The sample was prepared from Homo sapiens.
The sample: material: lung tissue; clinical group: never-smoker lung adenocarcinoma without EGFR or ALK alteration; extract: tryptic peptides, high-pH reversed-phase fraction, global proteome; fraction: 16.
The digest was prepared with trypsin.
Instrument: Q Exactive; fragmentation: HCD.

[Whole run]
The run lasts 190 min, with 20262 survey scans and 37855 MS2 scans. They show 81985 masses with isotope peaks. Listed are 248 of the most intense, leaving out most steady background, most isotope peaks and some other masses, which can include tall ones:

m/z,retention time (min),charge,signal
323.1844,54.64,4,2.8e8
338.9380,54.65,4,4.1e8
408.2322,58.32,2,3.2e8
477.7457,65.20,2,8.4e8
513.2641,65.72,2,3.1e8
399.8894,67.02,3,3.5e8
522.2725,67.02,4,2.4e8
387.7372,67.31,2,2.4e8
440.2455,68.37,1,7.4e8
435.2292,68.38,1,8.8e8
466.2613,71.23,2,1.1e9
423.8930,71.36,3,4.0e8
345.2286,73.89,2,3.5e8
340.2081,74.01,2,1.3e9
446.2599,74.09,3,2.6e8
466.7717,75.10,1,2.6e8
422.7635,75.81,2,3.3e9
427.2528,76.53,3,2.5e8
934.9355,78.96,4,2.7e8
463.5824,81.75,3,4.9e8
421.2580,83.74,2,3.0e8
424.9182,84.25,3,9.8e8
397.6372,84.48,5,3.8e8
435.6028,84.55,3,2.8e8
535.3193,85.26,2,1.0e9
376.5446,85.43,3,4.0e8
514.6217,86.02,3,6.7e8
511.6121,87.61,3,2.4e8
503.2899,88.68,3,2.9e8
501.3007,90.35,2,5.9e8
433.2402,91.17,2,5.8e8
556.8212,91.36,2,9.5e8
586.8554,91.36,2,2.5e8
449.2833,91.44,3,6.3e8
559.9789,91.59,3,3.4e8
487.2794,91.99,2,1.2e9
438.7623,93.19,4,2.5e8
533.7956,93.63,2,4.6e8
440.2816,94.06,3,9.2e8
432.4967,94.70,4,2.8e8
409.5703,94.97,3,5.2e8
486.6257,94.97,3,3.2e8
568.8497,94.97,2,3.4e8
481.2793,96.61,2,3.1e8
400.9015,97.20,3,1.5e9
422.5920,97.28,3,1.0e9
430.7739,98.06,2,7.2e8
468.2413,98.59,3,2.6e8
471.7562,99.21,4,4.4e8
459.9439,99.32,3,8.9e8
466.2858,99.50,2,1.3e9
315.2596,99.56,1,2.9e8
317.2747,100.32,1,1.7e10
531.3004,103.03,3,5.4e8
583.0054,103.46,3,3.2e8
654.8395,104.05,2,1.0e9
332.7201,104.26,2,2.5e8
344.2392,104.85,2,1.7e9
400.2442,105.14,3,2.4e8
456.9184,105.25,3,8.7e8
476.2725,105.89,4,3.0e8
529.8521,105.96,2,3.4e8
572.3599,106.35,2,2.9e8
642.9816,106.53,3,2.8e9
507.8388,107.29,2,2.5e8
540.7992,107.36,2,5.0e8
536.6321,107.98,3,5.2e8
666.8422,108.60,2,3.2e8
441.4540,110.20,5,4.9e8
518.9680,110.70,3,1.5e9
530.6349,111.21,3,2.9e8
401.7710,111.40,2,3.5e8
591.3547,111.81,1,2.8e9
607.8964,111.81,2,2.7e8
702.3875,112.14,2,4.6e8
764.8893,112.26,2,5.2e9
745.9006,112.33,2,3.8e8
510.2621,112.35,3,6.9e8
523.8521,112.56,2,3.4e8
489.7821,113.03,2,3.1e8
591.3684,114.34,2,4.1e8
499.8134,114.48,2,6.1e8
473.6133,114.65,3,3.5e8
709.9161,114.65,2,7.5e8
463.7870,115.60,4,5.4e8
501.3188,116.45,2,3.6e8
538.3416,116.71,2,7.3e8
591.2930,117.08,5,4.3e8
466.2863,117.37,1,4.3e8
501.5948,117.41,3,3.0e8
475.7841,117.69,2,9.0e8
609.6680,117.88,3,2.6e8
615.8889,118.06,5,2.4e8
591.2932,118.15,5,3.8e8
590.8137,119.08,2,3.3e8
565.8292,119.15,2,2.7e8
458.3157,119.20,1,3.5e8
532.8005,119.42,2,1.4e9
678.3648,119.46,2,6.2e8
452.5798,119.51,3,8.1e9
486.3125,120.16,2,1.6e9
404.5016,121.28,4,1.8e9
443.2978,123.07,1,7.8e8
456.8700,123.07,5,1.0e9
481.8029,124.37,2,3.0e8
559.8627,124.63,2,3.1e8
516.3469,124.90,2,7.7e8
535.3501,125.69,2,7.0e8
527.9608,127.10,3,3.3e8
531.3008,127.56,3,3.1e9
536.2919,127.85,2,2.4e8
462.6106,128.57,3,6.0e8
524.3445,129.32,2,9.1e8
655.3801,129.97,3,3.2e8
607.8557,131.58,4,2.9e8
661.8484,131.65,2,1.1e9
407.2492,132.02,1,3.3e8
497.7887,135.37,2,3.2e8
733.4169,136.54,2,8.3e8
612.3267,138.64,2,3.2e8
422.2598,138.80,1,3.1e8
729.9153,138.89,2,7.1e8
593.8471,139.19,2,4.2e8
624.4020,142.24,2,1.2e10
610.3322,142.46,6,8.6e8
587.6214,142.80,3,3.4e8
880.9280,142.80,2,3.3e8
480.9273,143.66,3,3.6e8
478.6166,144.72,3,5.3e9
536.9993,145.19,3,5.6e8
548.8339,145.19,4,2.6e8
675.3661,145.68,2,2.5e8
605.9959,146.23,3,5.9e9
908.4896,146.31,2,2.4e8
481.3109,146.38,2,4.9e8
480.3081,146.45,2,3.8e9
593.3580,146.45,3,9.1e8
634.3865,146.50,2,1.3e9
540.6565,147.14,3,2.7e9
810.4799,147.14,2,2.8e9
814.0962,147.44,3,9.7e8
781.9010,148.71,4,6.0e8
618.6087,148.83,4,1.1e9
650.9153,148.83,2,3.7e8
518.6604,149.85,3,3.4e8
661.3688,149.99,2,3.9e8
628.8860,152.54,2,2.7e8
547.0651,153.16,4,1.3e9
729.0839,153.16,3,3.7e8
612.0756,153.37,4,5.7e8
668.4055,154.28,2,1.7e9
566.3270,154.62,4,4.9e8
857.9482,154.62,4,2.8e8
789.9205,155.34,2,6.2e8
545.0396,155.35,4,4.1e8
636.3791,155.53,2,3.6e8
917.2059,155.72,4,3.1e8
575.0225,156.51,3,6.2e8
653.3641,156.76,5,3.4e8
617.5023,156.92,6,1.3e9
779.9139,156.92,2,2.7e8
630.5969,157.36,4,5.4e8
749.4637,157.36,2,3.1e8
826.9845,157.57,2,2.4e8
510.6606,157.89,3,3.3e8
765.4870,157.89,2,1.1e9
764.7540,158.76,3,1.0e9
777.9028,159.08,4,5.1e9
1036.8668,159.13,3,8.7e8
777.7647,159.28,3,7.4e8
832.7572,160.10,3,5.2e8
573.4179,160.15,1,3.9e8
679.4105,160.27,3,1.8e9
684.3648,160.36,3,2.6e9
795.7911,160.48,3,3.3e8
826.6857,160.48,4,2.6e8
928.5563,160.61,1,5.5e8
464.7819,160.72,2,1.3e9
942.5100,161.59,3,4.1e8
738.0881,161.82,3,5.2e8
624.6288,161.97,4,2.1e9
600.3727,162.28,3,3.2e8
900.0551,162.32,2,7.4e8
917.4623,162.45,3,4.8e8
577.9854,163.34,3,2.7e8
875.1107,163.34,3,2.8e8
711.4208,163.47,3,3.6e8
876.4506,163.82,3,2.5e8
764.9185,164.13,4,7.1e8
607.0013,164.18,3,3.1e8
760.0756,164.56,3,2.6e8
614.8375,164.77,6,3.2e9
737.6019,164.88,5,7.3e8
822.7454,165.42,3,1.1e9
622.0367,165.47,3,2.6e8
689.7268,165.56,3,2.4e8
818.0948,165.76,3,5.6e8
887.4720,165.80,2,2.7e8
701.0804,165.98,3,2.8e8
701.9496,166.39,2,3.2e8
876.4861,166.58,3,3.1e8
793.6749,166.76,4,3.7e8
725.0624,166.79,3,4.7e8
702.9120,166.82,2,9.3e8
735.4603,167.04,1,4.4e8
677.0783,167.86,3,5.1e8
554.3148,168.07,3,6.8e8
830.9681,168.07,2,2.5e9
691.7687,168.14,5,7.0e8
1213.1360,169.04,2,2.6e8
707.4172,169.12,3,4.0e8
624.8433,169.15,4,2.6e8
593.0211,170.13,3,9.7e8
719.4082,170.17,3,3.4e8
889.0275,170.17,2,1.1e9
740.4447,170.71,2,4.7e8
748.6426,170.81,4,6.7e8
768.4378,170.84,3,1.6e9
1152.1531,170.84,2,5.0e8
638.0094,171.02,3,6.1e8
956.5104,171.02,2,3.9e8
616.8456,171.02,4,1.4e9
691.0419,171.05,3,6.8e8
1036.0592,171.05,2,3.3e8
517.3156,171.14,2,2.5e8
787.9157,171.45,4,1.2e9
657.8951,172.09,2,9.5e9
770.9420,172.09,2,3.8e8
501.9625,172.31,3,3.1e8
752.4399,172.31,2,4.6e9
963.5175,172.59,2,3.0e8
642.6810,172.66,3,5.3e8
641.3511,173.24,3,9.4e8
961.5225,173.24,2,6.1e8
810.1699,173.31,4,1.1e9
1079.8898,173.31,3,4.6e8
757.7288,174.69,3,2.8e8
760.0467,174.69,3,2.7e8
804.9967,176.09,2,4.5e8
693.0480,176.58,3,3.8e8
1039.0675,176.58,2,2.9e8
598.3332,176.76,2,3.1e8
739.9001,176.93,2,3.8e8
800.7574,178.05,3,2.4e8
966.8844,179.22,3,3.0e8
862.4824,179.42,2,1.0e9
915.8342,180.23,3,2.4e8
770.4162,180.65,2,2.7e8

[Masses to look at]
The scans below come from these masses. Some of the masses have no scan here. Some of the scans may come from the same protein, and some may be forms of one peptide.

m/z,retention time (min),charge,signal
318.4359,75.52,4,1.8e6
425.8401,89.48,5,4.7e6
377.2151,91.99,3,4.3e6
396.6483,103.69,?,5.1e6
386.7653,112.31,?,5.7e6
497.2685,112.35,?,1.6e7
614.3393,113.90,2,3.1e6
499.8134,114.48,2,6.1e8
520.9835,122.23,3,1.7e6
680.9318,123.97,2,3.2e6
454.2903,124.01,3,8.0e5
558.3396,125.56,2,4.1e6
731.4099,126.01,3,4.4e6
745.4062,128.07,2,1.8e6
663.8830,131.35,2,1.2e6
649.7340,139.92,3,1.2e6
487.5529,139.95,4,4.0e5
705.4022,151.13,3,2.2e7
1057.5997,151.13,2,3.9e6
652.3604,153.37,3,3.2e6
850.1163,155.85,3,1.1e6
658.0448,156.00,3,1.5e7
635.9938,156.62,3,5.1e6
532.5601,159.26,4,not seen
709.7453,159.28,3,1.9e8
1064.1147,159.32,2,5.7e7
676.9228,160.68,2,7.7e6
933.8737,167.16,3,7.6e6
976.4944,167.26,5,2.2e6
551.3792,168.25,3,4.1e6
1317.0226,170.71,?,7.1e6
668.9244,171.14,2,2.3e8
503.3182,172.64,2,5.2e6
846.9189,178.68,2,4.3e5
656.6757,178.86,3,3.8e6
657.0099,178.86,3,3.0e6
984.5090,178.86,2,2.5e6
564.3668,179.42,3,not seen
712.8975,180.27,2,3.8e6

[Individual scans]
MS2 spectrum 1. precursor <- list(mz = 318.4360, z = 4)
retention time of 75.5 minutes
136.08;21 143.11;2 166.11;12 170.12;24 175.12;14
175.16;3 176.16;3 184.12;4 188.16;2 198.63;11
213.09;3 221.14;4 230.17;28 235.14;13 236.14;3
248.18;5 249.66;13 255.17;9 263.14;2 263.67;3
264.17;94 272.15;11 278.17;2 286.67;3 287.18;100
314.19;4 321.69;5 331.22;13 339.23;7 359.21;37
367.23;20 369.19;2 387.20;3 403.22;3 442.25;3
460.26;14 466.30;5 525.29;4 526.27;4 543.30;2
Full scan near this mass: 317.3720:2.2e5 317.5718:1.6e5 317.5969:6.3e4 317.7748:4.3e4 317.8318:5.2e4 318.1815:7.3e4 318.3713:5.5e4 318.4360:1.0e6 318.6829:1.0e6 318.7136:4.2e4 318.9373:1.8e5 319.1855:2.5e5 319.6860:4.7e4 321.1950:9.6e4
Best match: (+229.16)-HVYVPDRR
Probability: 0.99
Source protein: Pleckstrin homology domain-containing family A member 5 (PLEKHA5, Q9HAU0)
What each peak is: y1 175.12 | y2 331.22 | y2++ 166.11 | y4 543.30 | y4++ 272.15 | y5++ 321.69 | y6++ 403.22 | b1 367.23 | b1++ 184.12 | b2 466.30 | y2-NH3 314.19 | y4-H2O 525.29 | y4-NH3 526.27 | a1 339.23 | int. PDR 369.19 | immonium Y 136.08 | cleaved tag 230.17

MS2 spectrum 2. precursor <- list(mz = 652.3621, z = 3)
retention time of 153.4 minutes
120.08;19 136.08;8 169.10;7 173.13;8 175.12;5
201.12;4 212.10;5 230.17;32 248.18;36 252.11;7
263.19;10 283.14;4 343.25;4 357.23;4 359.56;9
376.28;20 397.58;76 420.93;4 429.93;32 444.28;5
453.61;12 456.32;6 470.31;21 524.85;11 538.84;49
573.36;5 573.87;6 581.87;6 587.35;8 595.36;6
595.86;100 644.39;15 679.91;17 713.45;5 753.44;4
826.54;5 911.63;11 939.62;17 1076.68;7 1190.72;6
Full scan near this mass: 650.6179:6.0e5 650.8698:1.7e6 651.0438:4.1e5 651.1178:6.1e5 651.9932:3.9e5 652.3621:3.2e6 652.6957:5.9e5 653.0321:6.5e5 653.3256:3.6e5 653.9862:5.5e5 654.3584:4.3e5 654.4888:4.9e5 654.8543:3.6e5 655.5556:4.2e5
Best match: (+229.16)-VRVELLHNPAFC(+57.02)SLA
Probability: 0.99
Source protein: Complement C3 (C3, P01024)
What each peak is: b4 713.45 | b4++ 357.23 | b5 826.54 | b6 939.62 | b6++ 470.31 | b7 1076.68 | b7++ 538.84 | b8 1190.72 | b8++ 595.86 | b9++ 644.39 | b10++ 679.91 | b11++ 753.44 | b8-NH3++ 587.35 | a6 911.63 | int. PA 169.10 | int. SL-CO 173.13 | int. SL 201.12 | int. NP 212.10 | int. HN 252.11 | int. NPA 283.14 | immonium F 120.08 | cleaved tag 230.17

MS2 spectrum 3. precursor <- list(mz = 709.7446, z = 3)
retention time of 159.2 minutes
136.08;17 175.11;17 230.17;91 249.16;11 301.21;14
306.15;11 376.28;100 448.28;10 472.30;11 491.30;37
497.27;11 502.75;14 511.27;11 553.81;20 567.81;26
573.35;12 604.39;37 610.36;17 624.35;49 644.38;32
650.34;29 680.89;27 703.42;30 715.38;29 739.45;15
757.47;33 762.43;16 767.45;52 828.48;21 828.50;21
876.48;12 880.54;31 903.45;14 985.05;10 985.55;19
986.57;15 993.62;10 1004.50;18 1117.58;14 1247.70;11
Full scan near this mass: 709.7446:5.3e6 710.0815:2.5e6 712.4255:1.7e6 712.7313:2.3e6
Best match: (+229.16)-AFSDRNTLIIYLDK(+229.16)
Probability: 0.99
Source protein: Complement C3 (C3, P01024)
What each peak is: y1 376.28 | y2 491.30 | y3 604.39 | y4 767.45 | y5 880.54 | y6 993.62 | y10++ 739.45 | b1 301.21 | b2 448.28 | b4 650.34 | b7++ 511.27 | b8++ 567.81 | b9 1247.70 | b9++ 624.35 | b10++ 680.89 | b11++ 762.43 | b13++ 876.48 | b6-NH3 903.45 | b7-NH3 1004.50 | b7-NH3++ 502.75 | b8-NH3 1117.58 | immonium Y 136.08 | cleaved tag 230.17

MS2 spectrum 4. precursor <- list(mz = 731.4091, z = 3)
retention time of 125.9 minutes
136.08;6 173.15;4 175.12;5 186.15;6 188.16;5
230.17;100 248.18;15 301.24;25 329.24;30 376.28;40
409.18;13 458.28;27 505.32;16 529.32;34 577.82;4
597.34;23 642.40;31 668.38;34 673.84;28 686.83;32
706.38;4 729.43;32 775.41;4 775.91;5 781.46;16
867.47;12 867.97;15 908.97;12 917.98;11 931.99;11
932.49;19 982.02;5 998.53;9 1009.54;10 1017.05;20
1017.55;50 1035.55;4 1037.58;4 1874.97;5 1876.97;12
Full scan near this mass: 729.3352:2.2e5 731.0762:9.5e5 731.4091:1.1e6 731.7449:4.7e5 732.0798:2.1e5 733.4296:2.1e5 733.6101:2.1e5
Best match: (+229.16)-VEALSPGDRQQIYEK(+229.16) picked at isotope +1
Probability: 0.99
Source protein: Presequence protease, mitochondrial (PITRM1, Q5JRX3)
What each peak is: y1 376.28 | y2 505.32 | y3 668.38 | y4 781.46 | y6 1037.58 | y7++ 597.34 | y11++ 775.41 | y13++ 867.47 | y14++ 931.99 | b1 329.24 | b2 458.28 | b3 529.32 | b4 642.40 | b5 729.43 | b8 998.53 | b9++ 577.82 | a1 301.24 | immonium Y 136.08 | cleaved tag 230.17 | y11++ 13C 775.91 | y13++ 13C 867.97 | y14++ 13C 932.49

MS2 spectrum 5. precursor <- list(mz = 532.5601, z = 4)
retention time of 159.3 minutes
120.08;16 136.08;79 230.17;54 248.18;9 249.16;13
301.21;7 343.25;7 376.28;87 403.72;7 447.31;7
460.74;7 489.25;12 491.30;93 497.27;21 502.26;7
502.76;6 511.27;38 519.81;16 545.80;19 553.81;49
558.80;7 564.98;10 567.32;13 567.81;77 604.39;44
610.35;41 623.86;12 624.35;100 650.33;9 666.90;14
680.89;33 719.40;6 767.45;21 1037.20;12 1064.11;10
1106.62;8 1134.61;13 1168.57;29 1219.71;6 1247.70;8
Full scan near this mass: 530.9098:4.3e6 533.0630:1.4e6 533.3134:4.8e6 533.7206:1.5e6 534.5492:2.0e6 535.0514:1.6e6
The same neutral mass as scan 3, at another charge and at about the same time. Recurring here: scan 3's b8++, b9, b9++, b10++, y1, y2, y3 and y4.
Best match: (+229.16)-AFSDRNTLIIYLDK(+229.16)
Probability: 0.99
Source protein: Complement C3 (C3, P01024)
What each peak is: y1 376.28 | y2 491.30 | y3 604.39 | y4 767.45 | b1 301.21 | b4 650.33 | b5++ 403.72 | b6++ 460.74 | b7++ 511.27 | b8 1134.61 | b8++ 567.81 | b9 1247.70 | b9++ 624.35 | b10++ 680.89 | b7-H2O++ 502.26 | b7-NH3++ 502.76 | b8-H2O++ 558.80 | a8 1106.62 | a9 1219.71 | parent++ 1064.11 | immonium F 120.08 | immonium Y 136.08 | cleaved tag 230.17

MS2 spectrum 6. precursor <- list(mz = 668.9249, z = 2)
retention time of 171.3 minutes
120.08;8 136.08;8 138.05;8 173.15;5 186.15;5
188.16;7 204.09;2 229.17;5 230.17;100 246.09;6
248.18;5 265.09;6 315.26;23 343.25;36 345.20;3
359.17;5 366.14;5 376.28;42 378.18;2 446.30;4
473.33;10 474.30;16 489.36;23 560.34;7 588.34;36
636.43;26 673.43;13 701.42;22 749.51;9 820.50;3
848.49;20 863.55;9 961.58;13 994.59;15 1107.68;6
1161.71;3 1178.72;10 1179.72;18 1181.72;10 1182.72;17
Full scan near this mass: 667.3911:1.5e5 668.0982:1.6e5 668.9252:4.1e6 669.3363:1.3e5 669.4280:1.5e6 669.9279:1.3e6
Best match: (+229.16)-LMNIFLK(+229.16)
Probability: 0.99
Source protein: Complement C3 (C3, P01024)
What each peak is: y1 376.28 | y2 489.36 | y3 636.43 | y4 749.51 | y5 863.55 | y6 994.59 | b1 343.25 | b2 474.30 | b3 588.34 | b4 701.42 | b5 848.49 | b6 961.58 | a1 315.26 | a2 446.30 | a3 560.34 | a4 673.43 | a5 820.50 | int. MN 246.09 | int. MNI 359.17 | immonium F 120.08 | cleaved tag 230.17

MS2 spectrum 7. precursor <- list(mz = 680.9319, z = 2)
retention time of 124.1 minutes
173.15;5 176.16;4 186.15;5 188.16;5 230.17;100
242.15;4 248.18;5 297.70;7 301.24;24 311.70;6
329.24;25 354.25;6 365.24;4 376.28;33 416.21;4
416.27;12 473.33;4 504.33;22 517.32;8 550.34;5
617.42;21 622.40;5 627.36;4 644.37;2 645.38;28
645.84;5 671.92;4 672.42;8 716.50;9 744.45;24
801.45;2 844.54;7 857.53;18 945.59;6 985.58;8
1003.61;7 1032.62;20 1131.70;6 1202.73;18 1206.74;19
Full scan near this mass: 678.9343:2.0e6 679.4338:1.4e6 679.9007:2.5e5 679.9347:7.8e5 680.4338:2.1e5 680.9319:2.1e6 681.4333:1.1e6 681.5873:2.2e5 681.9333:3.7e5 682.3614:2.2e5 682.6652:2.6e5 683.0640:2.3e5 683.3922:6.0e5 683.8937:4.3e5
Best match: (+229.16)-VSTQVLQK(+229.16)
Probability: 0.99
Source protein: Dedicator of cytokinesis protein 8 (DOCK8, Q8NF50)
What each peak is: y1 376.28 | y2 504.33 | y3 617.42 | y5 844.54 | y6 945.59 | y7 1032.62 | b1 329.24 | b2 416.27 | b3 517.32 | b4 645.38 | b5 744.45 | b6 857.53 | b7 985.58 | b4-H2O 627.36 | a1 301.24 | parent-H2O++ 671.92 | parent-NH3++ 672.42 | int. LQ 242.15 | int. STQV 416.21 | cleaved tag 230.17

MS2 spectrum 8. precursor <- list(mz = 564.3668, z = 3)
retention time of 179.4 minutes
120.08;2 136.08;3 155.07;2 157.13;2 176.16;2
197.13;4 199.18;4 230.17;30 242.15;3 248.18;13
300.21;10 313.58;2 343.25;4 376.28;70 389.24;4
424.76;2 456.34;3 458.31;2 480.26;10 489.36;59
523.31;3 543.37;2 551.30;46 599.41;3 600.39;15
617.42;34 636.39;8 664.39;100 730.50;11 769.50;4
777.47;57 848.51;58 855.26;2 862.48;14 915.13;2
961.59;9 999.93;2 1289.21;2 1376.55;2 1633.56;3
Best match: (+229.16)-SYALLALLQLK(+229.16)
Probability: 0.99
Source protein: Complement C3 (C3, P01024)
What each peak is: y1 376.28 | y2 489.36 | y3 617.42 | y4 730.50 | b2 480.26 | b3 551.30 | b4 664.39 | b5 777.47 | b6 848.51 | b7 961.59 | y3-H2O 599.41 | y3-NH3 600.39 | a3 523.31 | a4 636.39 | int. LQ 242.15 | immonium Y 136.08 | cleaved tag 230.17

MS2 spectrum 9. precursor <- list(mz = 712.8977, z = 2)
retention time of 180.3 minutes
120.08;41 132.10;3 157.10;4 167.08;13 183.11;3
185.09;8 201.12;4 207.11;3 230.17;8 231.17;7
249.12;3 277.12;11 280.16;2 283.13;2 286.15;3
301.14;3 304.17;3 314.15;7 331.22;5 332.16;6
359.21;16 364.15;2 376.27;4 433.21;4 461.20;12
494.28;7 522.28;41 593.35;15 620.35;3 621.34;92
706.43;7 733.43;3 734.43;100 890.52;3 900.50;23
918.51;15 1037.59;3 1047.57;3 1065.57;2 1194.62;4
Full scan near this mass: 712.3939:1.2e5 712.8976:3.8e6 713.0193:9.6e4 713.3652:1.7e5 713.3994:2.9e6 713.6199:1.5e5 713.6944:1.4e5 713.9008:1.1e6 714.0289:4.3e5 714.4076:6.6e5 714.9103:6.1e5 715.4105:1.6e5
Best match: (+229.16)-EYVLPSFEVI
Probability: 0.99
Source protein: Complement C3 (C3, P01024)
What each peak is: y1 132.10 | y2 231.17 | b1 359.21 | b2 522.28 | b3 621.34 | b4 734.43 | b6 918.51 | b7 1065.57 | b8 1194.62 | b6-H2O 900.50 | b7-H2O 1047.57 | a1 331.22 | a2 494.28 | a3 593.35 | a4 706.43 | a6 890.52 | a7 1037.59 | int. PS-CO 157.10 | int. PS-H2O 167.08 | int. PS 185.09 | int. FE-CO 249.12 | int. FE 277.12 | int. PSF-H2O 314.15 | int. PSF 332.16 | int. SFE 364.15 | int. PSFE 461.20 | immonium F 120.08 | cleaved tag 230.17

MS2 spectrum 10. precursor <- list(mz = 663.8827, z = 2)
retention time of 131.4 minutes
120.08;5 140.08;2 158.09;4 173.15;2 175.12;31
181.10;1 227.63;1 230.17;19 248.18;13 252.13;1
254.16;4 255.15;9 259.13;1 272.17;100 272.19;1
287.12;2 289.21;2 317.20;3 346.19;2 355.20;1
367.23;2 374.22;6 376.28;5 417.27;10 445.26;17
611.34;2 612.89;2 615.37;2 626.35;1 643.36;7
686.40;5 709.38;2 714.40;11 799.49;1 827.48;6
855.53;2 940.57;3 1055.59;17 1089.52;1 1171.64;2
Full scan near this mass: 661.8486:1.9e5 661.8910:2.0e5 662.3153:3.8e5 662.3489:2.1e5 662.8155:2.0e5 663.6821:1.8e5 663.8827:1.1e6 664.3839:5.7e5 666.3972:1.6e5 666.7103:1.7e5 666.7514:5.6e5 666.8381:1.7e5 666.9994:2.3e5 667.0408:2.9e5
Best match: (+229.16)-SGAPTALLDPR
Probability: 0.99
Source protein: Dedicator of cytokinesis protein 8 (DOCK8, Q8NF50)
What each peak is: y1 175.12 | y2 272.17 | b1 317.20 | b2 374.22 | b3 445.26 | b5 643.36 | b6 714.40 | b7 827.48 | b8 940.57 | b9 1055.59 | y1-NH3 158.09 | y2-H2O 254.16 | y2-NH3 255.15 | a1 289.21 | a3 417.27 | a5 615.37 | a6 686.40 | a7 799.49 | int. PTALLD 611.34 | cleaved tag 230.17

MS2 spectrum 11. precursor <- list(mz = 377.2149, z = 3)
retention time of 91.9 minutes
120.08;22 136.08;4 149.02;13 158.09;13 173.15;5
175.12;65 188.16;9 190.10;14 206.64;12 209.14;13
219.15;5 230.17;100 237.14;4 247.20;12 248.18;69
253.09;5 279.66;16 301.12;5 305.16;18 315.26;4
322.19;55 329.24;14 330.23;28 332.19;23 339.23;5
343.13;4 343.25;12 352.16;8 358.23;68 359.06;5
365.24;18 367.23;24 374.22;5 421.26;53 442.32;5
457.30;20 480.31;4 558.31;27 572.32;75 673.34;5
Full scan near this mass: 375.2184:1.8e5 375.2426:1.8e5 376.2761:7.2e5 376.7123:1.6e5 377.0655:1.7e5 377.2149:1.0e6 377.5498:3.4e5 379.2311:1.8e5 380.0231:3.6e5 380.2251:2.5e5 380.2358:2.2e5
Best match: (+229.16)-QVDHVFR
Probability: 0.99
Source protein: RAD50-interacting protein 1 (RINT1, Q6NUQ1)
What each peak is: y1 175.12 | y2 322.19 | y3 421.26 | y4 558.31 | y4++ 279.66 | y5 673.34 | b1 358.23 | b2 457.30 | b3 572.32 | y1-NH3 158.09 | y2-NH3 305.16 | a1 330.23 | int. HV-CO 209.14 | int. HV 237.14 | int. DH 253.09 | int. VDH 352.16 | immonium F 120.08 | cleaved tag 230.17

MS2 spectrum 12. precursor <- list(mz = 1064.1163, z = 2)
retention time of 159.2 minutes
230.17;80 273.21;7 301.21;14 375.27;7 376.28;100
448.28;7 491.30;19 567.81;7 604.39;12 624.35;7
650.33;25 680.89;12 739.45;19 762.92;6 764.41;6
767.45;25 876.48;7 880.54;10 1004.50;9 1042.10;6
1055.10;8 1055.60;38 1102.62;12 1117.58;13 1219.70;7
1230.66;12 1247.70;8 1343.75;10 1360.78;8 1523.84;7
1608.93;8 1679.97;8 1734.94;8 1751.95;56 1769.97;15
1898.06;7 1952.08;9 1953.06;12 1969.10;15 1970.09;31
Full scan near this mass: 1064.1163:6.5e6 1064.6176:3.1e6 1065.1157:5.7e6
Same neutral mass as scan 3, at another charge and at about the same time. The peaks in common include scan 3's b10++, b13++, y1, y2, y3, y4, y5 and y10++.
Best match: (+229.16)-AFSDRNTLIIYLDK(+229.16)
Probability: 0.99
Source protein: Complement C3 (C3, P01024)
What each peak is: y1 376.28 | y2 491.30 | y3 604.39 | y4 767.45 | y5 880.54 | y10++ 739.45 | y12 1679.97 | b1 301.21 | b2 448.28 | b4 650.33 | b8++ 567.81 | b9 1247.70 | b9++ 624.35 | b10 1360.78 | b10++ 680.89 | b11 1523.84 | b13 1751.95 | b13++ 876.48 | b7-NH3 1004.50 | b8-NH3 1117.58 | b9-NH3 1230.66 | b10-NH3 1343.75 | b13-NH3 1734.94 | a1 273.21 | a9 1219.70 | parent-H2O++ 1055.10 | parent-NH3++ 1055.60 | cleaved tag 230.17

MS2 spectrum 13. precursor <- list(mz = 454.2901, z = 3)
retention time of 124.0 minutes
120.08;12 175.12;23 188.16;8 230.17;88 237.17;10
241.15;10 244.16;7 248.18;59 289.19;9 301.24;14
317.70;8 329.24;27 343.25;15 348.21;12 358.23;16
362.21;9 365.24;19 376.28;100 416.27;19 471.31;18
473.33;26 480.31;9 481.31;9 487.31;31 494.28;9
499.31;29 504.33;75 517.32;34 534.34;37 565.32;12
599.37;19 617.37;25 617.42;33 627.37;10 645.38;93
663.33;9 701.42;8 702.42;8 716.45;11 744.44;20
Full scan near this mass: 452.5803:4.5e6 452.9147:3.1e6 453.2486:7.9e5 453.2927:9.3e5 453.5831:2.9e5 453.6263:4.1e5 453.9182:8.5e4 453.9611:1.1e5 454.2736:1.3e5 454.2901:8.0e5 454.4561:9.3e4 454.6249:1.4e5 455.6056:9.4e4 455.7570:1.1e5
The same neutral mass as scan 7, in a different charge state and at about the same time. Recurring here: that scan's b1, b2, b3, b4, b5, y1, y2 and y3.
Best match: (+229.16)-VSTQVLQK(+229.16)
Probability: 0.99
Source protein: Dedicator of cytokinesis protein 8 (DOCK8, Q8NF50)
What each peak is: y1 376.28 | y2 504.33 | y3 617.42 | b1 329.24 | b2 416.27 | b3 517.32 | b4 645.38 | b5 744.44 | y2-NH3 487.31 | y2-NH3++ 244.16 | b3-H2O 499.31 | b4-H2O 627.37 | a1 301.24 | a5 716.45 | cleaved tag 230.17

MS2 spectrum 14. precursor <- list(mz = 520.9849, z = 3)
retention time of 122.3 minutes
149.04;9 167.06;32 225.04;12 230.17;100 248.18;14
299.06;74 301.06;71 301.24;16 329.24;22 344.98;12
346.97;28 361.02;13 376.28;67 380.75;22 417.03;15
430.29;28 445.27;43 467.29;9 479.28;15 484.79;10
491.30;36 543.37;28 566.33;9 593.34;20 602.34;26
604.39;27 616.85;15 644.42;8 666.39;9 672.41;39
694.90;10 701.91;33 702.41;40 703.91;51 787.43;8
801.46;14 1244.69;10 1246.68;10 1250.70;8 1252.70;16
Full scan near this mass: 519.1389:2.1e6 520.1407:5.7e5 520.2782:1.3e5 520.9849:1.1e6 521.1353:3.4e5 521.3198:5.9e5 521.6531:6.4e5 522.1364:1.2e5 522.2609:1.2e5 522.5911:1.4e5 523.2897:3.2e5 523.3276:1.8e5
Best match: (+229.16)-VTLEERLDK(+229.16)
Probability: 0.99
Source protein: Complement C3 (C3, P01024)
What each peak is: y1 376.28 | y2 491.30 | y3 604.39 | y4++ 380.75 | y5++ 445.27 | y7++ 566.33 | y8++ 616.85 | b1 329.24 | b2 430.29 | b3 543.37 | b4 672.41 | b5 801.46 | b6++ 479.28 | b8++ 593.34 | a1 301.24 | a4 644.42 | cleaved tag 230.17

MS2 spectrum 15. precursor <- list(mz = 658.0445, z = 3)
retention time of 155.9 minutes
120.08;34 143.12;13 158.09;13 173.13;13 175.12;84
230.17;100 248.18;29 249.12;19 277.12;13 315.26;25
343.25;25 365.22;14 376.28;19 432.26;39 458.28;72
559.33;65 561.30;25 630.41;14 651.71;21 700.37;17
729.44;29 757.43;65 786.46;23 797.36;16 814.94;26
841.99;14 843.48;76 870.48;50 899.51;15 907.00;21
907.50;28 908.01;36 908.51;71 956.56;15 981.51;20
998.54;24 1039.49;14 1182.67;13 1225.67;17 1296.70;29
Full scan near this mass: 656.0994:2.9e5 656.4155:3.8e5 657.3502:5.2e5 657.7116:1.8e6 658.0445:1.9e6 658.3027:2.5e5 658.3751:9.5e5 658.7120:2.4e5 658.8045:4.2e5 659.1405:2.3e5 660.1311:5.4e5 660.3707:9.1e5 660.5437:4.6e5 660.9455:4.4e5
Best match: (+229.16)-LDTVAGGLQGLREGLSR picked at isotope +1
Probability: 0.99
Source protein: EMILIN-1 (EMILIN1, Q9Y6C2)
What each peak is: y1 175.12 | y4 432.26 | y5 561.30 | y15++ 757.43 | y16++ 814.94 | b1 343.25 | b2 458.28 | b3 559.33 | b5 729.44 | b6 786.46 | b7 843.48 | b8 956.56 | y1-NH3 158.09 | y6-NH3 700.37 | y8-NH3 870.48 | y9-NH3 998.54 | y12-NH3 1225.67 | y13-NH3 1296.70 | a1 315.26 | parent-H2O+++ 651.71 | cleaved tag 230.17

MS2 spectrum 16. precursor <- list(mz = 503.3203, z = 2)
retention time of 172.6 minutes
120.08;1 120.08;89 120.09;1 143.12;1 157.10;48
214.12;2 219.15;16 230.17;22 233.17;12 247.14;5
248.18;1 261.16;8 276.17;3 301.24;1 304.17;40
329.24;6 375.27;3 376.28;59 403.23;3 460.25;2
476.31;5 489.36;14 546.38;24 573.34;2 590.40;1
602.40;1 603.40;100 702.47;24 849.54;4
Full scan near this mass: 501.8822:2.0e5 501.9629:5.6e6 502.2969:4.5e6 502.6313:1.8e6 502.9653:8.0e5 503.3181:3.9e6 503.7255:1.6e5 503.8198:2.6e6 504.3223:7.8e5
Best match: GVFVLNK(+229.16)
Probability: 0.85
Source protein: Complement C3 (C3, P01024)
What each peak is: y1 376.28 | y3 603.40 | y4 702.47 | y5 849.54 | b2 157.10 | b3 304.17 | b4 403.23 | a3 276.17 | int. VF-CO 219.15 | int. VF 247.14 | immonium F 120.08 | cleaved tag 230.17

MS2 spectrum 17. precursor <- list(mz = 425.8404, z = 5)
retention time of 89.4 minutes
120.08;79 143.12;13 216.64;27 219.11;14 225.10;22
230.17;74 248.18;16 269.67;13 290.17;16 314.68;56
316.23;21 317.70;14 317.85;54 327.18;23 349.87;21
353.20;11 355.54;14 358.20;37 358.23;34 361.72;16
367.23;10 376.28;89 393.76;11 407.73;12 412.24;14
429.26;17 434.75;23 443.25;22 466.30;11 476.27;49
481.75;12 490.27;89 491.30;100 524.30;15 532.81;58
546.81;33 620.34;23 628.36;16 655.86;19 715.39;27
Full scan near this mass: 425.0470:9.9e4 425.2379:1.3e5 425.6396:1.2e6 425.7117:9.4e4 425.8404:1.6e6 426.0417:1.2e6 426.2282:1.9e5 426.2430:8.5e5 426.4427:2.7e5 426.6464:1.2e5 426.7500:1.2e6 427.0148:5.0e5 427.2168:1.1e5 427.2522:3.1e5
Best match: (+229.16)-QAHREQLFAVSHDK(+229.16) picked at isotope +1
Probability: 0.99
Source protein: Presequence protease, mitochondrial (PITRM1, Q5JRX3)
What each peak is: y1 376.28 | y2 491.30 | y3 628.36 | y3++ 314.68 | y4 715.39 | y4++ 358.20 | y5++ 407.73 | y6++ 443.25 | b1 358.23 | b2 429.26 | b4++ 361.72 | b6++ 490.27 | b6+++ 327.18 | b7++ 546.81 | b8++ 620.34 | b9++ 655.86 | b2-NH3 412.24 | b4-NH3++ 353.20 | b6-NH3++ 481.75 | int. FA 219.11 | int. SH 225.10 | immonium F 120.08 | cleaved tag 230.17

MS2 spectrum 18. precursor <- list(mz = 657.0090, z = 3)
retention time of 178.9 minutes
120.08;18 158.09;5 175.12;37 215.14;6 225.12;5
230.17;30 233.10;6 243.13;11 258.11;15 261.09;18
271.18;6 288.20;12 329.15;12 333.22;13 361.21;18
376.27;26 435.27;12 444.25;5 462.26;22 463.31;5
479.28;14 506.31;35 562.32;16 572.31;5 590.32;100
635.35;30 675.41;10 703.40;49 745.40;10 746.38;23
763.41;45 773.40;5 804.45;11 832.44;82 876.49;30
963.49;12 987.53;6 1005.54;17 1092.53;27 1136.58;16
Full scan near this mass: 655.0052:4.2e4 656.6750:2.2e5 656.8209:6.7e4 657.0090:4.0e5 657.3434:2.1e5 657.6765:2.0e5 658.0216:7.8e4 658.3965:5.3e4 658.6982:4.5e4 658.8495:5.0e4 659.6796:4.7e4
Best match: (+229.16)-MTQLEMEIQEAFLR picked at isotope +1
Probability: 0.99
Source protein: DENN domain-containing protein 4C (DENND4C, Q5VZ89)
What each peak is: y1 175.12 | y2 288.20 | y3 435.27 | y4 506.31 | y5 635.35 | y6 763.41 | y7 876.49 | y8 1005.54 | y9 1136.58 | b1 361.21 | b2 462.26 | b3 590.32 | b4 703.40 | b5 832.44 | b6 963.49 | b7 1092.53 | y1-NH3 158.09 | y2-NH3 271.18 | y6-H2O 745.40 | y6-NH3 746.38 | y8-H2O 987.53 | b2-H2O 444.25 | b3-H2O 572.31 | a1 333.22 | a3 562.32 | a4 675.41 | a5 804.45 | int. LE-CO 215.14 | int. LE-H2O 225.12 | int. EM-CO 233.10 | int. LE 243.13 | int. QE 258.11 | int. EM 261.09 | int. QEA 329.15 | immonium F 120.08 | cleaved tag 230.17

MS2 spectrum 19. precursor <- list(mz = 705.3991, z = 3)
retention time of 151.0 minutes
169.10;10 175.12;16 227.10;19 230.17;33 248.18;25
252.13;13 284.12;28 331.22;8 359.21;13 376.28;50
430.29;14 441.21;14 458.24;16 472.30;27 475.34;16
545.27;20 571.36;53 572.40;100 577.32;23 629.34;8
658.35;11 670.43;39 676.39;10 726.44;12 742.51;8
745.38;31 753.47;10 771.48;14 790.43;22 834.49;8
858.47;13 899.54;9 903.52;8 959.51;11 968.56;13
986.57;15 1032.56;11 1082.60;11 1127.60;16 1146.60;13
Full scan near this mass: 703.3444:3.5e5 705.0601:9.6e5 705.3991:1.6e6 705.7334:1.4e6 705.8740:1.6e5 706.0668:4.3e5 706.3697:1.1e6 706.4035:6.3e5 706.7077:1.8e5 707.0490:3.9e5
Best match: (+229.16)-TVM(+15.99)VNIENPEGIPVK(+229.16)
Probability: 0.99
Source protein: Complement C3 (C3, P01024)
What each peak is: y1 376.28 | y2 475.34 | y3 572.40 | y5 742.51 | b1 331.22 | b2 430.29 | b3 577.32 | b4 676.39 | b5 790.43 | b6 903.52 | b7 1032.56 | b8 1146.60 | b5-CH4SO 726.44 | b7-CH4SO 968.56 | b8-CH4SO 1082.60 | int. PEG 284.12 | cleaved tag 230.17

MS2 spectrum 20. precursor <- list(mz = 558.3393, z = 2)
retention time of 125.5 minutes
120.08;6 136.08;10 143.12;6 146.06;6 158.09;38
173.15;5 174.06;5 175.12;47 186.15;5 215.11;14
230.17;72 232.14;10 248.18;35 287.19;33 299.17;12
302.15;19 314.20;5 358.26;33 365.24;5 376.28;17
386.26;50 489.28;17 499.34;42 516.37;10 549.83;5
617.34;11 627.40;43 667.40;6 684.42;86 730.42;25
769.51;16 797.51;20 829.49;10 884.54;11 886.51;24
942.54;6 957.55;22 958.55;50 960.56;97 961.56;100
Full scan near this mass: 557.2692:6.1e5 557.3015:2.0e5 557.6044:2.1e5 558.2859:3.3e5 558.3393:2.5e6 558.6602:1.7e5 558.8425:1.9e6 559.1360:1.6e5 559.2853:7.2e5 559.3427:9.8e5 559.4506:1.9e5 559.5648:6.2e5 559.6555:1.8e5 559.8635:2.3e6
Best match: (+229.16)-GVLQGLSGR
Probability: 0.99
Source protein: EMILIN-1 (EMILIN1, Q9Y6C2)
What each peak is: y1 175.12 | y2 232.14 | y5 489.28 | y6 617.34 | y7 730.42 | y8 829.49 | b1 287.19 | b2 386.26 | b3 499.34 | b4 627.40 | b5 684.42 | b6 797.51 | b7 884.54 | y1-NH3 158.09 | y2-NH3 215.11 | y3-NH3 302.15 | b5-NH3 667.40 | a2 358.26 | a6 769.51 | parent-NH3++ 549.83 | int. LQG 299.17 | cleaved tag 230.17

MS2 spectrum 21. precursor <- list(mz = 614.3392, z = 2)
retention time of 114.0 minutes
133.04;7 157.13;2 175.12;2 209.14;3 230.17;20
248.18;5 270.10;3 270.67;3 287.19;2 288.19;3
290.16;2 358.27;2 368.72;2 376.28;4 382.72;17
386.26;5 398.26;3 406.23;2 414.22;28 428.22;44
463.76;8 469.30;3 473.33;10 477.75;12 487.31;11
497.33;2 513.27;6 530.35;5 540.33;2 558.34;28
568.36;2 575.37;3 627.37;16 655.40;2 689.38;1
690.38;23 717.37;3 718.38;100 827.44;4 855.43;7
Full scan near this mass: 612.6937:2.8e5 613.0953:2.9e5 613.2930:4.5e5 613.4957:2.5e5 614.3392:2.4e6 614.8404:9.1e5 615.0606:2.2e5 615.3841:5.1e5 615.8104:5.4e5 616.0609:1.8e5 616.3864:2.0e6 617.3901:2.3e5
Best match: (+229.16)-GVTAC(+57.02)HVALA
Probability: 0.99
Source protein: Thiosulfate sulfurtransferase (TST, Q16762)
What each peak is: b1 287.19 | b2 386.26 | b3 487.31 | b4 558.34 | b5 718.38 | b6 855.43 | b6++ 428.22 | b7++ 477.75 | b8++ 513.27 | b3-H2O 469.30 | b4-H2O 540.33 | a2 358.27 | a4 530.35 | a5 690.38 | a6 827.44 | immonium C(cam) 133.04 | cleaved tag 230.17

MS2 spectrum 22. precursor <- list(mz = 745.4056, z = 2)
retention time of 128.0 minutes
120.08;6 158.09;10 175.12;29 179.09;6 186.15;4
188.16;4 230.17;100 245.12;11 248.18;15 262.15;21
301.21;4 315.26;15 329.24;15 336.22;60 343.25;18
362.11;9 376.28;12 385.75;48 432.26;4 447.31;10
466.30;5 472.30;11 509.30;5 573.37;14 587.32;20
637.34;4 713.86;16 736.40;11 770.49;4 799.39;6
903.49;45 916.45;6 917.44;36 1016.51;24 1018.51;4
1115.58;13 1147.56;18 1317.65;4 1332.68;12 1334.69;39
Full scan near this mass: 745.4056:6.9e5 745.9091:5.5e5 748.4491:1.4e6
Best match: (+229.16)-IEDGSGEVVLSR
Probability: 0.99
Source protein: Complement C3 (C3, P01024)
What each peak is: y1 175.12 | y2 262.15 | y5 573.37 | y9 903.49 | y10 1018.51 | y11 1147.56 | b1 343.25 | b2 472.30 | b3 587.32 | b7 917.44 | b8 1016.51 | b9 1115.58 | y1-NH3 158.09 | y2-NH3 245.12 | a1 315.26 | parent-H2O++ 736.40 | cleaved tag 230.17

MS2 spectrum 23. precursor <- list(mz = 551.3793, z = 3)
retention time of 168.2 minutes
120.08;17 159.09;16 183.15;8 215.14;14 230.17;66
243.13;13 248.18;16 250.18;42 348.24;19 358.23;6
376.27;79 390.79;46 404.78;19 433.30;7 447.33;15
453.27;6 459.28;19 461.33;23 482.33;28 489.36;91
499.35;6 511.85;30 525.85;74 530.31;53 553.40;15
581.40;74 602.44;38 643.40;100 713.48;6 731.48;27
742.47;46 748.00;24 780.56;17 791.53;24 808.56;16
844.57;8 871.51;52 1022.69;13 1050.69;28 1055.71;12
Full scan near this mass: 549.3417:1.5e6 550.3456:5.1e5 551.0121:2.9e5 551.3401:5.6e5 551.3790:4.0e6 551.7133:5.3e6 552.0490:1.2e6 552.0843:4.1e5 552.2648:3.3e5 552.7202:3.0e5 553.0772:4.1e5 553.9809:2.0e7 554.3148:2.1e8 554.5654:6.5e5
Best match: (+229.16)-LRVPLLEILK(+229.16)
Probability: 0.99
Source protein: Probable helicase senataxin (SETX, Q7Z333)
What each peak is: y1 376.27 | y2 489.36 | y3 602.44 | y4 731.48 | y5 844.57 | b2 499.35 | b2++ 250.18 | b4++ 348.24 | b5 808.56 | b5++ 404.78 | b6++ 461.33 | b7 1050.69 | b7++ 525.85 | y4-H2O 713.48 | b2-NH3 482.33 | b3-NH3 581.40 | b5-NH3 791.53 | a5 780.56 | a7 1022.69 | int. LE-CO 215.14 | int. LE 243.13 | int. PLLE 453.27 | cleaved tag 230.17

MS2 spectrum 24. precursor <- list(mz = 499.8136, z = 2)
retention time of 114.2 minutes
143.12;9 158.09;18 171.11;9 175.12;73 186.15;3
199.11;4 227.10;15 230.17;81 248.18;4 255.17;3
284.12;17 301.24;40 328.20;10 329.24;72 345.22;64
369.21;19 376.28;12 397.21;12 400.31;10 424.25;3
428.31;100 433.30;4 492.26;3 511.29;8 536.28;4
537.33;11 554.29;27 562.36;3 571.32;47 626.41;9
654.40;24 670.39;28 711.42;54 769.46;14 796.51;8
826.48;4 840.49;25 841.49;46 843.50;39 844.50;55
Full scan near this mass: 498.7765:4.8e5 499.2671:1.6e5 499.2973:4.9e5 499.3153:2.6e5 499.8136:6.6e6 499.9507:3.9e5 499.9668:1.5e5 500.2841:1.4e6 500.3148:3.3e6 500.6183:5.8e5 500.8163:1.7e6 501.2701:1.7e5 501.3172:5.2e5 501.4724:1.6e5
Best match: (+229.16)-VVPEGIR
Probability: 0.99
Source protein: Complement C3 (C3, P01024)
What each peak is: y1 175.12 | y3 345.22 | y5 571.32 | y6 670.39 | b1 329.24 | b2 428.31 | b4 654.40 | b5 711.42 | y1-NH3 158.09 | y3-NH3 328.20 | y5-NH3 554.29 | a1 301.24 | a2 400.31 | a4 626.41 | int. GI-CO 143.12 | int. GI 171.11 | int. PE-CO 199.11 | int. PE 227.10 | int. PEG 284.12 | int. PEGI 397.21 | cleaved tag 230.17

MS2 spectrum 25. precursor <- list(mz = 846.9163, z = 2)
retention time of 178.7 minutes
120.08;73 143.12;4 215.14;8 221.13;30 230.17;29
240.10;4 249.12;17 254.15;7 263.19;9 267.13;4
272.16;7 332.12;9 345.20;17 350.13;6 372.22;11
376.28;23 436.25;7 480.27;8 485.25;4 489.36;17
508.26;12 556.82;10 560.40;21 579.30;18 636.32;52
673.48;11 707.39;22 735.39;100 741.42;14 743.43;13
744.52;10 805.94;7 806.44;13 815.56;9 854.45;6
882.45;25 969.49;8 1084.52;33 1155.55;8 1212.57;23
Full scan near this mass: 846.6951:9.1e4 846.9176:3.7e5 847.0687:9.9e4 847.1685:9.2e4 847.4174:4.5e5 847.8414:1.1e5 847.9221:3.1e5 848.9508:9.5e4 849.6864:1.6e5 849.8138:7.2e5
Best match: (+229.16)-DYAGVFSDAGLTFT
Probability: 0.99
Source protein: Complement C3 (C3, P01024)
What each peak is: y2 267.13 | b1 345.20 | b2 508.26 | b3 579.30 | b4 636.32 | b5 735.39 | b6 882.45 | b7 969.49 | b8 1084.52 | b9 1155.55 | b10 1212.57 | y2-H2O 249.12 | a2 480.27 | a5 707.39 | a6 854.45 | int. LT 215.14 | int. GLT-H2O 254.15 | int. GLT 272.16 | int. FSD-H2O 332.12 | int. FSD 350.13 | immonium F 120.08 | cleaved tag 230.17

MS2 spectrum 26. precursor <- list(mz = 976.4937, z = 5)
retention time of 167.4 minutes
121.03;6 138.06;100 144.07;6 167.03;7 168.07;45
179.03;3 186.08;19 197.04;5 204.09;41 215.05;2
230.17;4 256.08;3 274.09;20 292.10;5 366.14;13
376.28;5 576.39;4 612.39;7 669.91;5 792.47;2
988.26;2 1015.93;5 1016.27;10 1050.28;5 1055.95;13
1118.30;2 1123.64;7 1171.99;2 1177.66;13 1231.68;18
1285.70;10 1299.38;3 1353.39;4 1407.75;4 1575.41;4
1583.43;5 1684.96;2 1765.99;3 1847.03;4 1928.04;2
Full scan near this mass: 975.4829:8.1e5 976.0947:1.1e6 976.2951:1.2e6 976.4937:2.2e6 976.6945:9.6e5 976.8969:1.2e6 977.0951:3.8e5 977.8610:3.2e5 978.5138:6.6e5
Best match: no peptide assigned

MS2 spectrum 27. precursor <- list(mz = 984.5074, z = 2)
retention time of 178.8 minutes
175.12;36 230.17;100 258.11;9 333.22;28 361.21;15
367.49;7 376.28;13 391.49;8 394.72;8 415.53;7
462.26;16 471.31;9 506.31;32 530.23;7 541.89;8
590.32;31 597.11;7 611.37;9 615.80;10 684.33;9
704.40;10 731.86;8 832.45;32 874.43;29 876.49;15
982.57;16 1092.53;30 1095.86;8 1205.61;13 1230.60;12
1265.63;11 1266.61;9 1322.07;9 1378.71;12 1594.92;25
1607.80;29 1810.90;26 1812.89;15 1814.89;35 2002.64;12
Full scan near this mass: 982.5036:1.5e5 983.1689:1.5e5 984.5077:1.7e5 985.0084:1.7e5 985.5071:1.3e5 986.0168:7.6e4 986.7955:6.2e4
Best match: (+229.16)-MTQLEMEIQEAFLR
Probability: 0.99
Source protein: DENN domain-containing protein 4C (DENND4C, Q5VZ89)
What each peak is: y1 175.12 | y4 506.31 | y7 876.49 | y10 1265.63 | y11 1378.71 | y13 1607.80 | b1 361.21 | b2 462.26 | b3 590.32 | b5 832.45 | b7 1092.53 | b8 1205.61 | a1 333.22 | int. QE 258.11 | cleaved tag 230.17

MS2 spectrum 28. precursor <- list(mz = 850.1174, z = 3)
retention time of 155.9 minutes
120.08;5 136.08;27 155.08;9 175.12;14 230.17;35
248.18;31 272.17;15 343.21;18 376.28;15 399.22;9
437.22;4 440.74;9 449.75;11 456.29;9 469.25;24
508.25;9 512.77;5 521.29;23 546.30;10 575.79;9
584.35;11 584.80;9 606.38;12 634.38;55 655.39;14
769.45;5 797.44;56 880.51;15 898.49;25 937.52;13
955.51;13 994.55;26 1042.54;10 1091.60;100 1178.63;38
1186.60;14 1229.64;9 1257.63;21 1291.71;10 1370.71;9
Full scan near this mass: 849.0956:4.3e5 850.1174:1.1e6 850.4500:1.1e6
Best match: (+229.16)-GFSLYTGSSGALSPGGPQAQIAPR
Probability: 0.99
Source protein: EMILIN-1 (EMILIN1, Q9Y6C2)
What each peak is: y1 175.12 | y2 272.17 | y3 343.21 | y4 456.29 | y5 584.35 | y6 655.39 | y8 880.51 | y9 937.52 | y10 994.55 | y11 1091.60 | y11++ 546.30 | y12 1178.63 | y13 1291.71 | b3 521.29 | b4 634.38 | b5 797.44 | b6 898.49 | b7 955.51 | b8 1042.54 | b10 1186.60 | b11 1257.63 | b12 1370.71 | a4 606.38 | a5 769.45 | a11 1229.64 | int. PG 155.08 | int. PGGPQ 437.22 | int. PGGPQA 508.25 | immonium F 120.08 | immonium Y 136.08 | cleaved tag 230.17

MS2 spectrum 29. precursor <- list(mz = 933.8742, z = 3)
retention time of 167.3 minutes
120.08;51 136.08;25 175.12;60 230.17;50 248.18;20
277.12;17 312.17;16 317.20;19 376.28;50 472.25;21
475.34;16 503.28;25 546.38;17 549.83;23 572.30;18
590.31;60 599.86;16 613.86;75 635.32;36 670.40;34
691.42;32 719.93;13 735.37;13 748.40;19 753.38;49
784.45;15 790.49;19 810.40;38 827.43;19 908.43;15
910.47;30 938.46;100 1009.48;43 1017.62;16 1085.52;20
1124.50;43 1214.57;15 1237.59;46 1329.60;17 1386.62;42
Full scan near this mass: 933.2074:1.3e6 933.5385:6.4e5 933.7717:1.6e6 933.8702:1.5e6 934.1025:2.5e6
Best match: (+229.16)-RQIETLQQLVEVDGGIVSEVK(+229.16) picked at isotope +1
Probability: 0.99
Source protein: Angiopoietin-related protein 2 (ANGPTL2, Q9UKU9)
What each peak is: y1 376.28 | y2 475.34 | y4 691.42 | y5 790.49 | y8 1017.62 | b7++ 549.83 | b8++ 613.86 | b9++ 670.40 | b10++ 719.93 | b11++ 784.45 | cleaved tag 230.17

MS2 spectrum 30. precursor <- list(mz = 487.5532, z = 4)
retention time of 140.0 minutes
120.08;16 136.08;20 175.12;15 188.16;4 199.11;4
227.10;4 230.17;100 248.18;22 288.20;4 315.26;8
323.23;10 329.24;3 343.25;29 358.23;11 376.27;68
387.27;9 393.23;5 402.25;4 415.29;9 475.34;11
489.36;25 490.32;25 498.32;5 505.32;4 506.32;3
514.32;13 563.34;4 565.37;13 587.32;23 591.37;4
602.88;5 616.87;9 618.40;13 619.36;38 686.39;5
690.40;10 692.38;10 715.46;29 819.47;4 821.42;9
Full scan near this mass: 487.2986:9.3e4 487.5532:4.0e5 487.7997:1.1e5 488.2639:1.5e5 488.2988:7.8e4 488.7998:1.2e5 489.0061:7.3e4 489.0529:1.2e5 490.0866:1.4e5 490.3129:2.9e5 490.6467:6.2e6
Best match: (+229.16)-LFEAQGK(+229.16)PELK(+229.16)
Probability: 0.99
Source protein: p53 and DNA damage-regulated protein 1 (PDRG1, Q9NUG6)
What each peak is: y1 376.27 | y2 489.36 | y3 618.40 | y4 715.46 | y4++ 358.23 | y6++ 565.37 | b1 343.25 | b2 490.32 | b3 619.36 | b4 690.40 | b7++ 616.87 | a1 315.26 | a3 591.37 | int. PE-CO 199.11 | int. PE 227.10 | int. GK(+229.16) 415.29 | immonium F 120.08 | cleaved tag 230.17

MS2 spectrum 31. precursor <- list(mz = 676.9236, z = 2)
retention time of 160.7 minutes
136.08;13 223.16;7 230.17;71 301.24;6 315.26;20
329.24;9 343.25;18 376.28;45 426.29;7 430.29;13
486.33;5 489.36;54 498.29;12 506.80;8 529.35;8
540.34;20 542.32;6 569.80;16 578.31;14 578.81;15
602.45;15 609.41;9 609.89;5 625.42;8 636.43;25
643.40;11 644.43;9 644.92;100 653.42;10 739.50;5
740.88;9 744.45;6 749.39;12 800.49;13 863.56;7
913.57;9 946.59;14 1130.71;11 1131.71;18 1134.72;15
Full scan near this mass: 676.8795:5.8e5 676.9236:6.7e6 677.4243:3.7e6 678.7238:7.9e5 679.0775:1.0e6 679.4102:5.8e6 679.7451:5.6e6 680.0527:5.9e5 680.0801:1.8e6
Relative to scan 6, the neutral mass is about 16.00 Da heavier. Shared peaks include that scan's b1, y1, y2, y3 and y5.
Best match: (+229.16)-LM(+15.99)NIFLK(+229.16)
Probability: 0.95
Source protein: Complement C3 (C3, P01024)
What each peak is: y1 376.28 | y2 489.36 | y3 636.43 | y5 863.56 | b1 343.25 | y6-CH4SO 946.59 | b2-CH4SO 426.29 | b3-CH4SO 540.34 | b4-CH4SO 653.42 | b5-CH4SO 800.49 | b6-CH4SO 913.57 | a1 315.26 | parent-CH4SO++ 644.92 | cleaved tag 230.17

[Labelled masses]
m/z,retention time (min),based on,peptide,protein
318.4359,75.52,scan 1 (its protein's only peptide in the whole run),(+229.16)-HVYVPDRR,PLEKHA5 (rests on one peptide)
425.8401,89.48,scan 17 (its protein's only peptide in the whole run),(+229.16)-QAHREQLFAVSHDK(+229.16) picked at isotope +1,PITRM1 (rests on one peptide)
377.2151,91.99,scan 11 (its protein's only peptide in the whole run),(+229.16)-QVDHVFR,RINT1 (rests on one peptide)
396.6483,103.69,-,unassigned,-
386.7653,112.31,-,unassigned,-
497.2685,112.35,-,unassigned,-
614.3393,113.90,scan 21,(+229.16)-GVTAC(+57.02)HVALA,TST
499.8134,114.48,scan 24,(+229.16)-VVPEGIR,C3
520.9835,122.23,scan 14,(+229.16)-VTLEERLDK(+229.16),C3
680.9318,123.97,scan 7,(+229.16)-VSTQVLQK(+229.16),DOCK8
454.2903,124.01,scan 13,(+229.16)-VSTQVLQK(+229.16),DOCK8
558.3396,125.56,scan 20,(+229.16)-GVLQGLSGR,EMILIN1
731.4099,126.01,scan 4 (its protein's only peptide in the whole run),(+229.16)-VEALSPGDRQQIYEK(+229.16) picked at isotope +1,PITRM1 (rests on one peptide)
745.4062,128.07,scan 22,(+229.16)-IEDGSGEVVLSR,C3
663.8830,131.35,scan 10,(+229.16)-SGAPTALLDPR,DOCK8
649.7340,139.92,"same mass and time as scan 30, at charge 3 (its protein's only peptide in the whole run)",(+229.16)-LFEAQGK(+229.16)PELK(+229.16),PDRG1 (rests on one peptide)
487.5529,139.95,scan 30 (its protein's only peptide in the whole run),(+229.16)-LFEAQGK(+229.16)PELK(+229.16),PDRG1 (rests on one peptide)
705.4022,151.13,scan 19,(+229.16)-TVM(+15.99)VNIENPEGIPVK(+229.16),C3
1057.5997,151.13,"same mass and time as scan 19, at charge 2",(+229.16)-TVM(+15.99)VNIENPEGIPVK(+229.16),C3
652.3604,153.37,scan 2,(+229.16)-VRVELLHNPAFC(+57.02)SLA,C3
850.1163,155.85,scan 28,(+229.16)-GFSLYTGSSGALSPGGPQAQIAPR,EMILIN1
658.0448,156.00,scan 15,(+229.16)-LDTVAGGLQGLREGLSR picked at isotope +1,EMILIN1
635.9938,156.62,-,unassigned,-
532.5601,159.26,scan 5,(+229.16)-AFSDRNTLIIYLDK(+229.16),C3
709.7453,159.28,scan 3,(+229.16)-AFSDRNTLIIYLDK(+229.16),C3
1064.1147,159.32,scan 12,(+229.16)-AFSDRNTLIIYLDK(+229.16),C3
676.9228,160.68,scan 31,(+229.16)-LM(+15.99)NIFLK(+229.16),C3
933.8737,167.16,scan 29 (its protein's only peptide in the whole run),(+229.16)-RQIETLQQLVEVDGGIVSEVK(+229.16) picked at isotope +1,ANGPTL2 (rests on one peptide)
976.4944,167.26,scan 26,unassigned,-
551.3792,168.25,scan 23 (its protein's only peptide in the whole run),(+229.16)-LRVPLLEILK(+229.16),SETX (rests on one peptide)
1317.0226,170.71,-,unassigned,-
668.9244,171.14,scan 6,(+229.16)-LMNIFLK(+229.16),C3
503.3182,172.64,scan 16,GVFVLNK(+229.16),C3
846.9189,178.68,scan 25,(+229.16)-DYAGVFSDAGLTFT,C3
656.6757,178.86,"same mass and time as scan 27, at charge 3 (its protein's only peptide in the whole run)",(+229.16)-MTQLEMEIQEAFLR,DENND4C (rests on one peptide)
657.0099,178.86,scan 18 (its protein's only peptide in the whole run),(+229.16)-MTQLEMEIQEAFLR picked at isotope +1,DENND4C (rests on one peptide)
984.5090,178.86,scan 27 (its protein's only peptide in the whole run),(+229.16)-MTQLEMEIQEAFLR,DENND4C (rests on one peptide)
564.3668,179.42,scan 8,(+229.16)-SYALLALLQLK(+229.16),C3
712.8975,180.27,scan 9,(+229.16)-EYVLPSFEVI,C3

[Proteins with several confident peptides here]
- Scans 2, 3, 5, 6, 8, 9, 12, 14, 16, 19, 22, 24, 25 and 31: 11 peptides of Complement C3 (C3, P01024). These scans cover residues 162-176, 226-235, 293-304, 601-607, 634-647, 790-796, 862-876, 931-937, 1234-1244, 1437-1450 and 1527-1535 of its 1663 residues.
- Scans 4 and 17: 2 peptides of Presequence protease, mitochondrial (PITRM1, Q5JRX3). These scans cover residues 526-540 and 987-1000 of its 1037 residues.
- Scans 7, 10 and 13: 2 peptides of Dedicator of cytokinesis protein 8 (DOCK8, Q8NF50). These scans cover residues 868-878 and 1349-1356 of its 2099 residues.
- Scans 15, 20 and 28: 3 peptides of EMILIN-1 (EMILIN1, Q9Y6C2). These scans cover residues 28-51, 197-205 and 737-753 of its 1016 residues.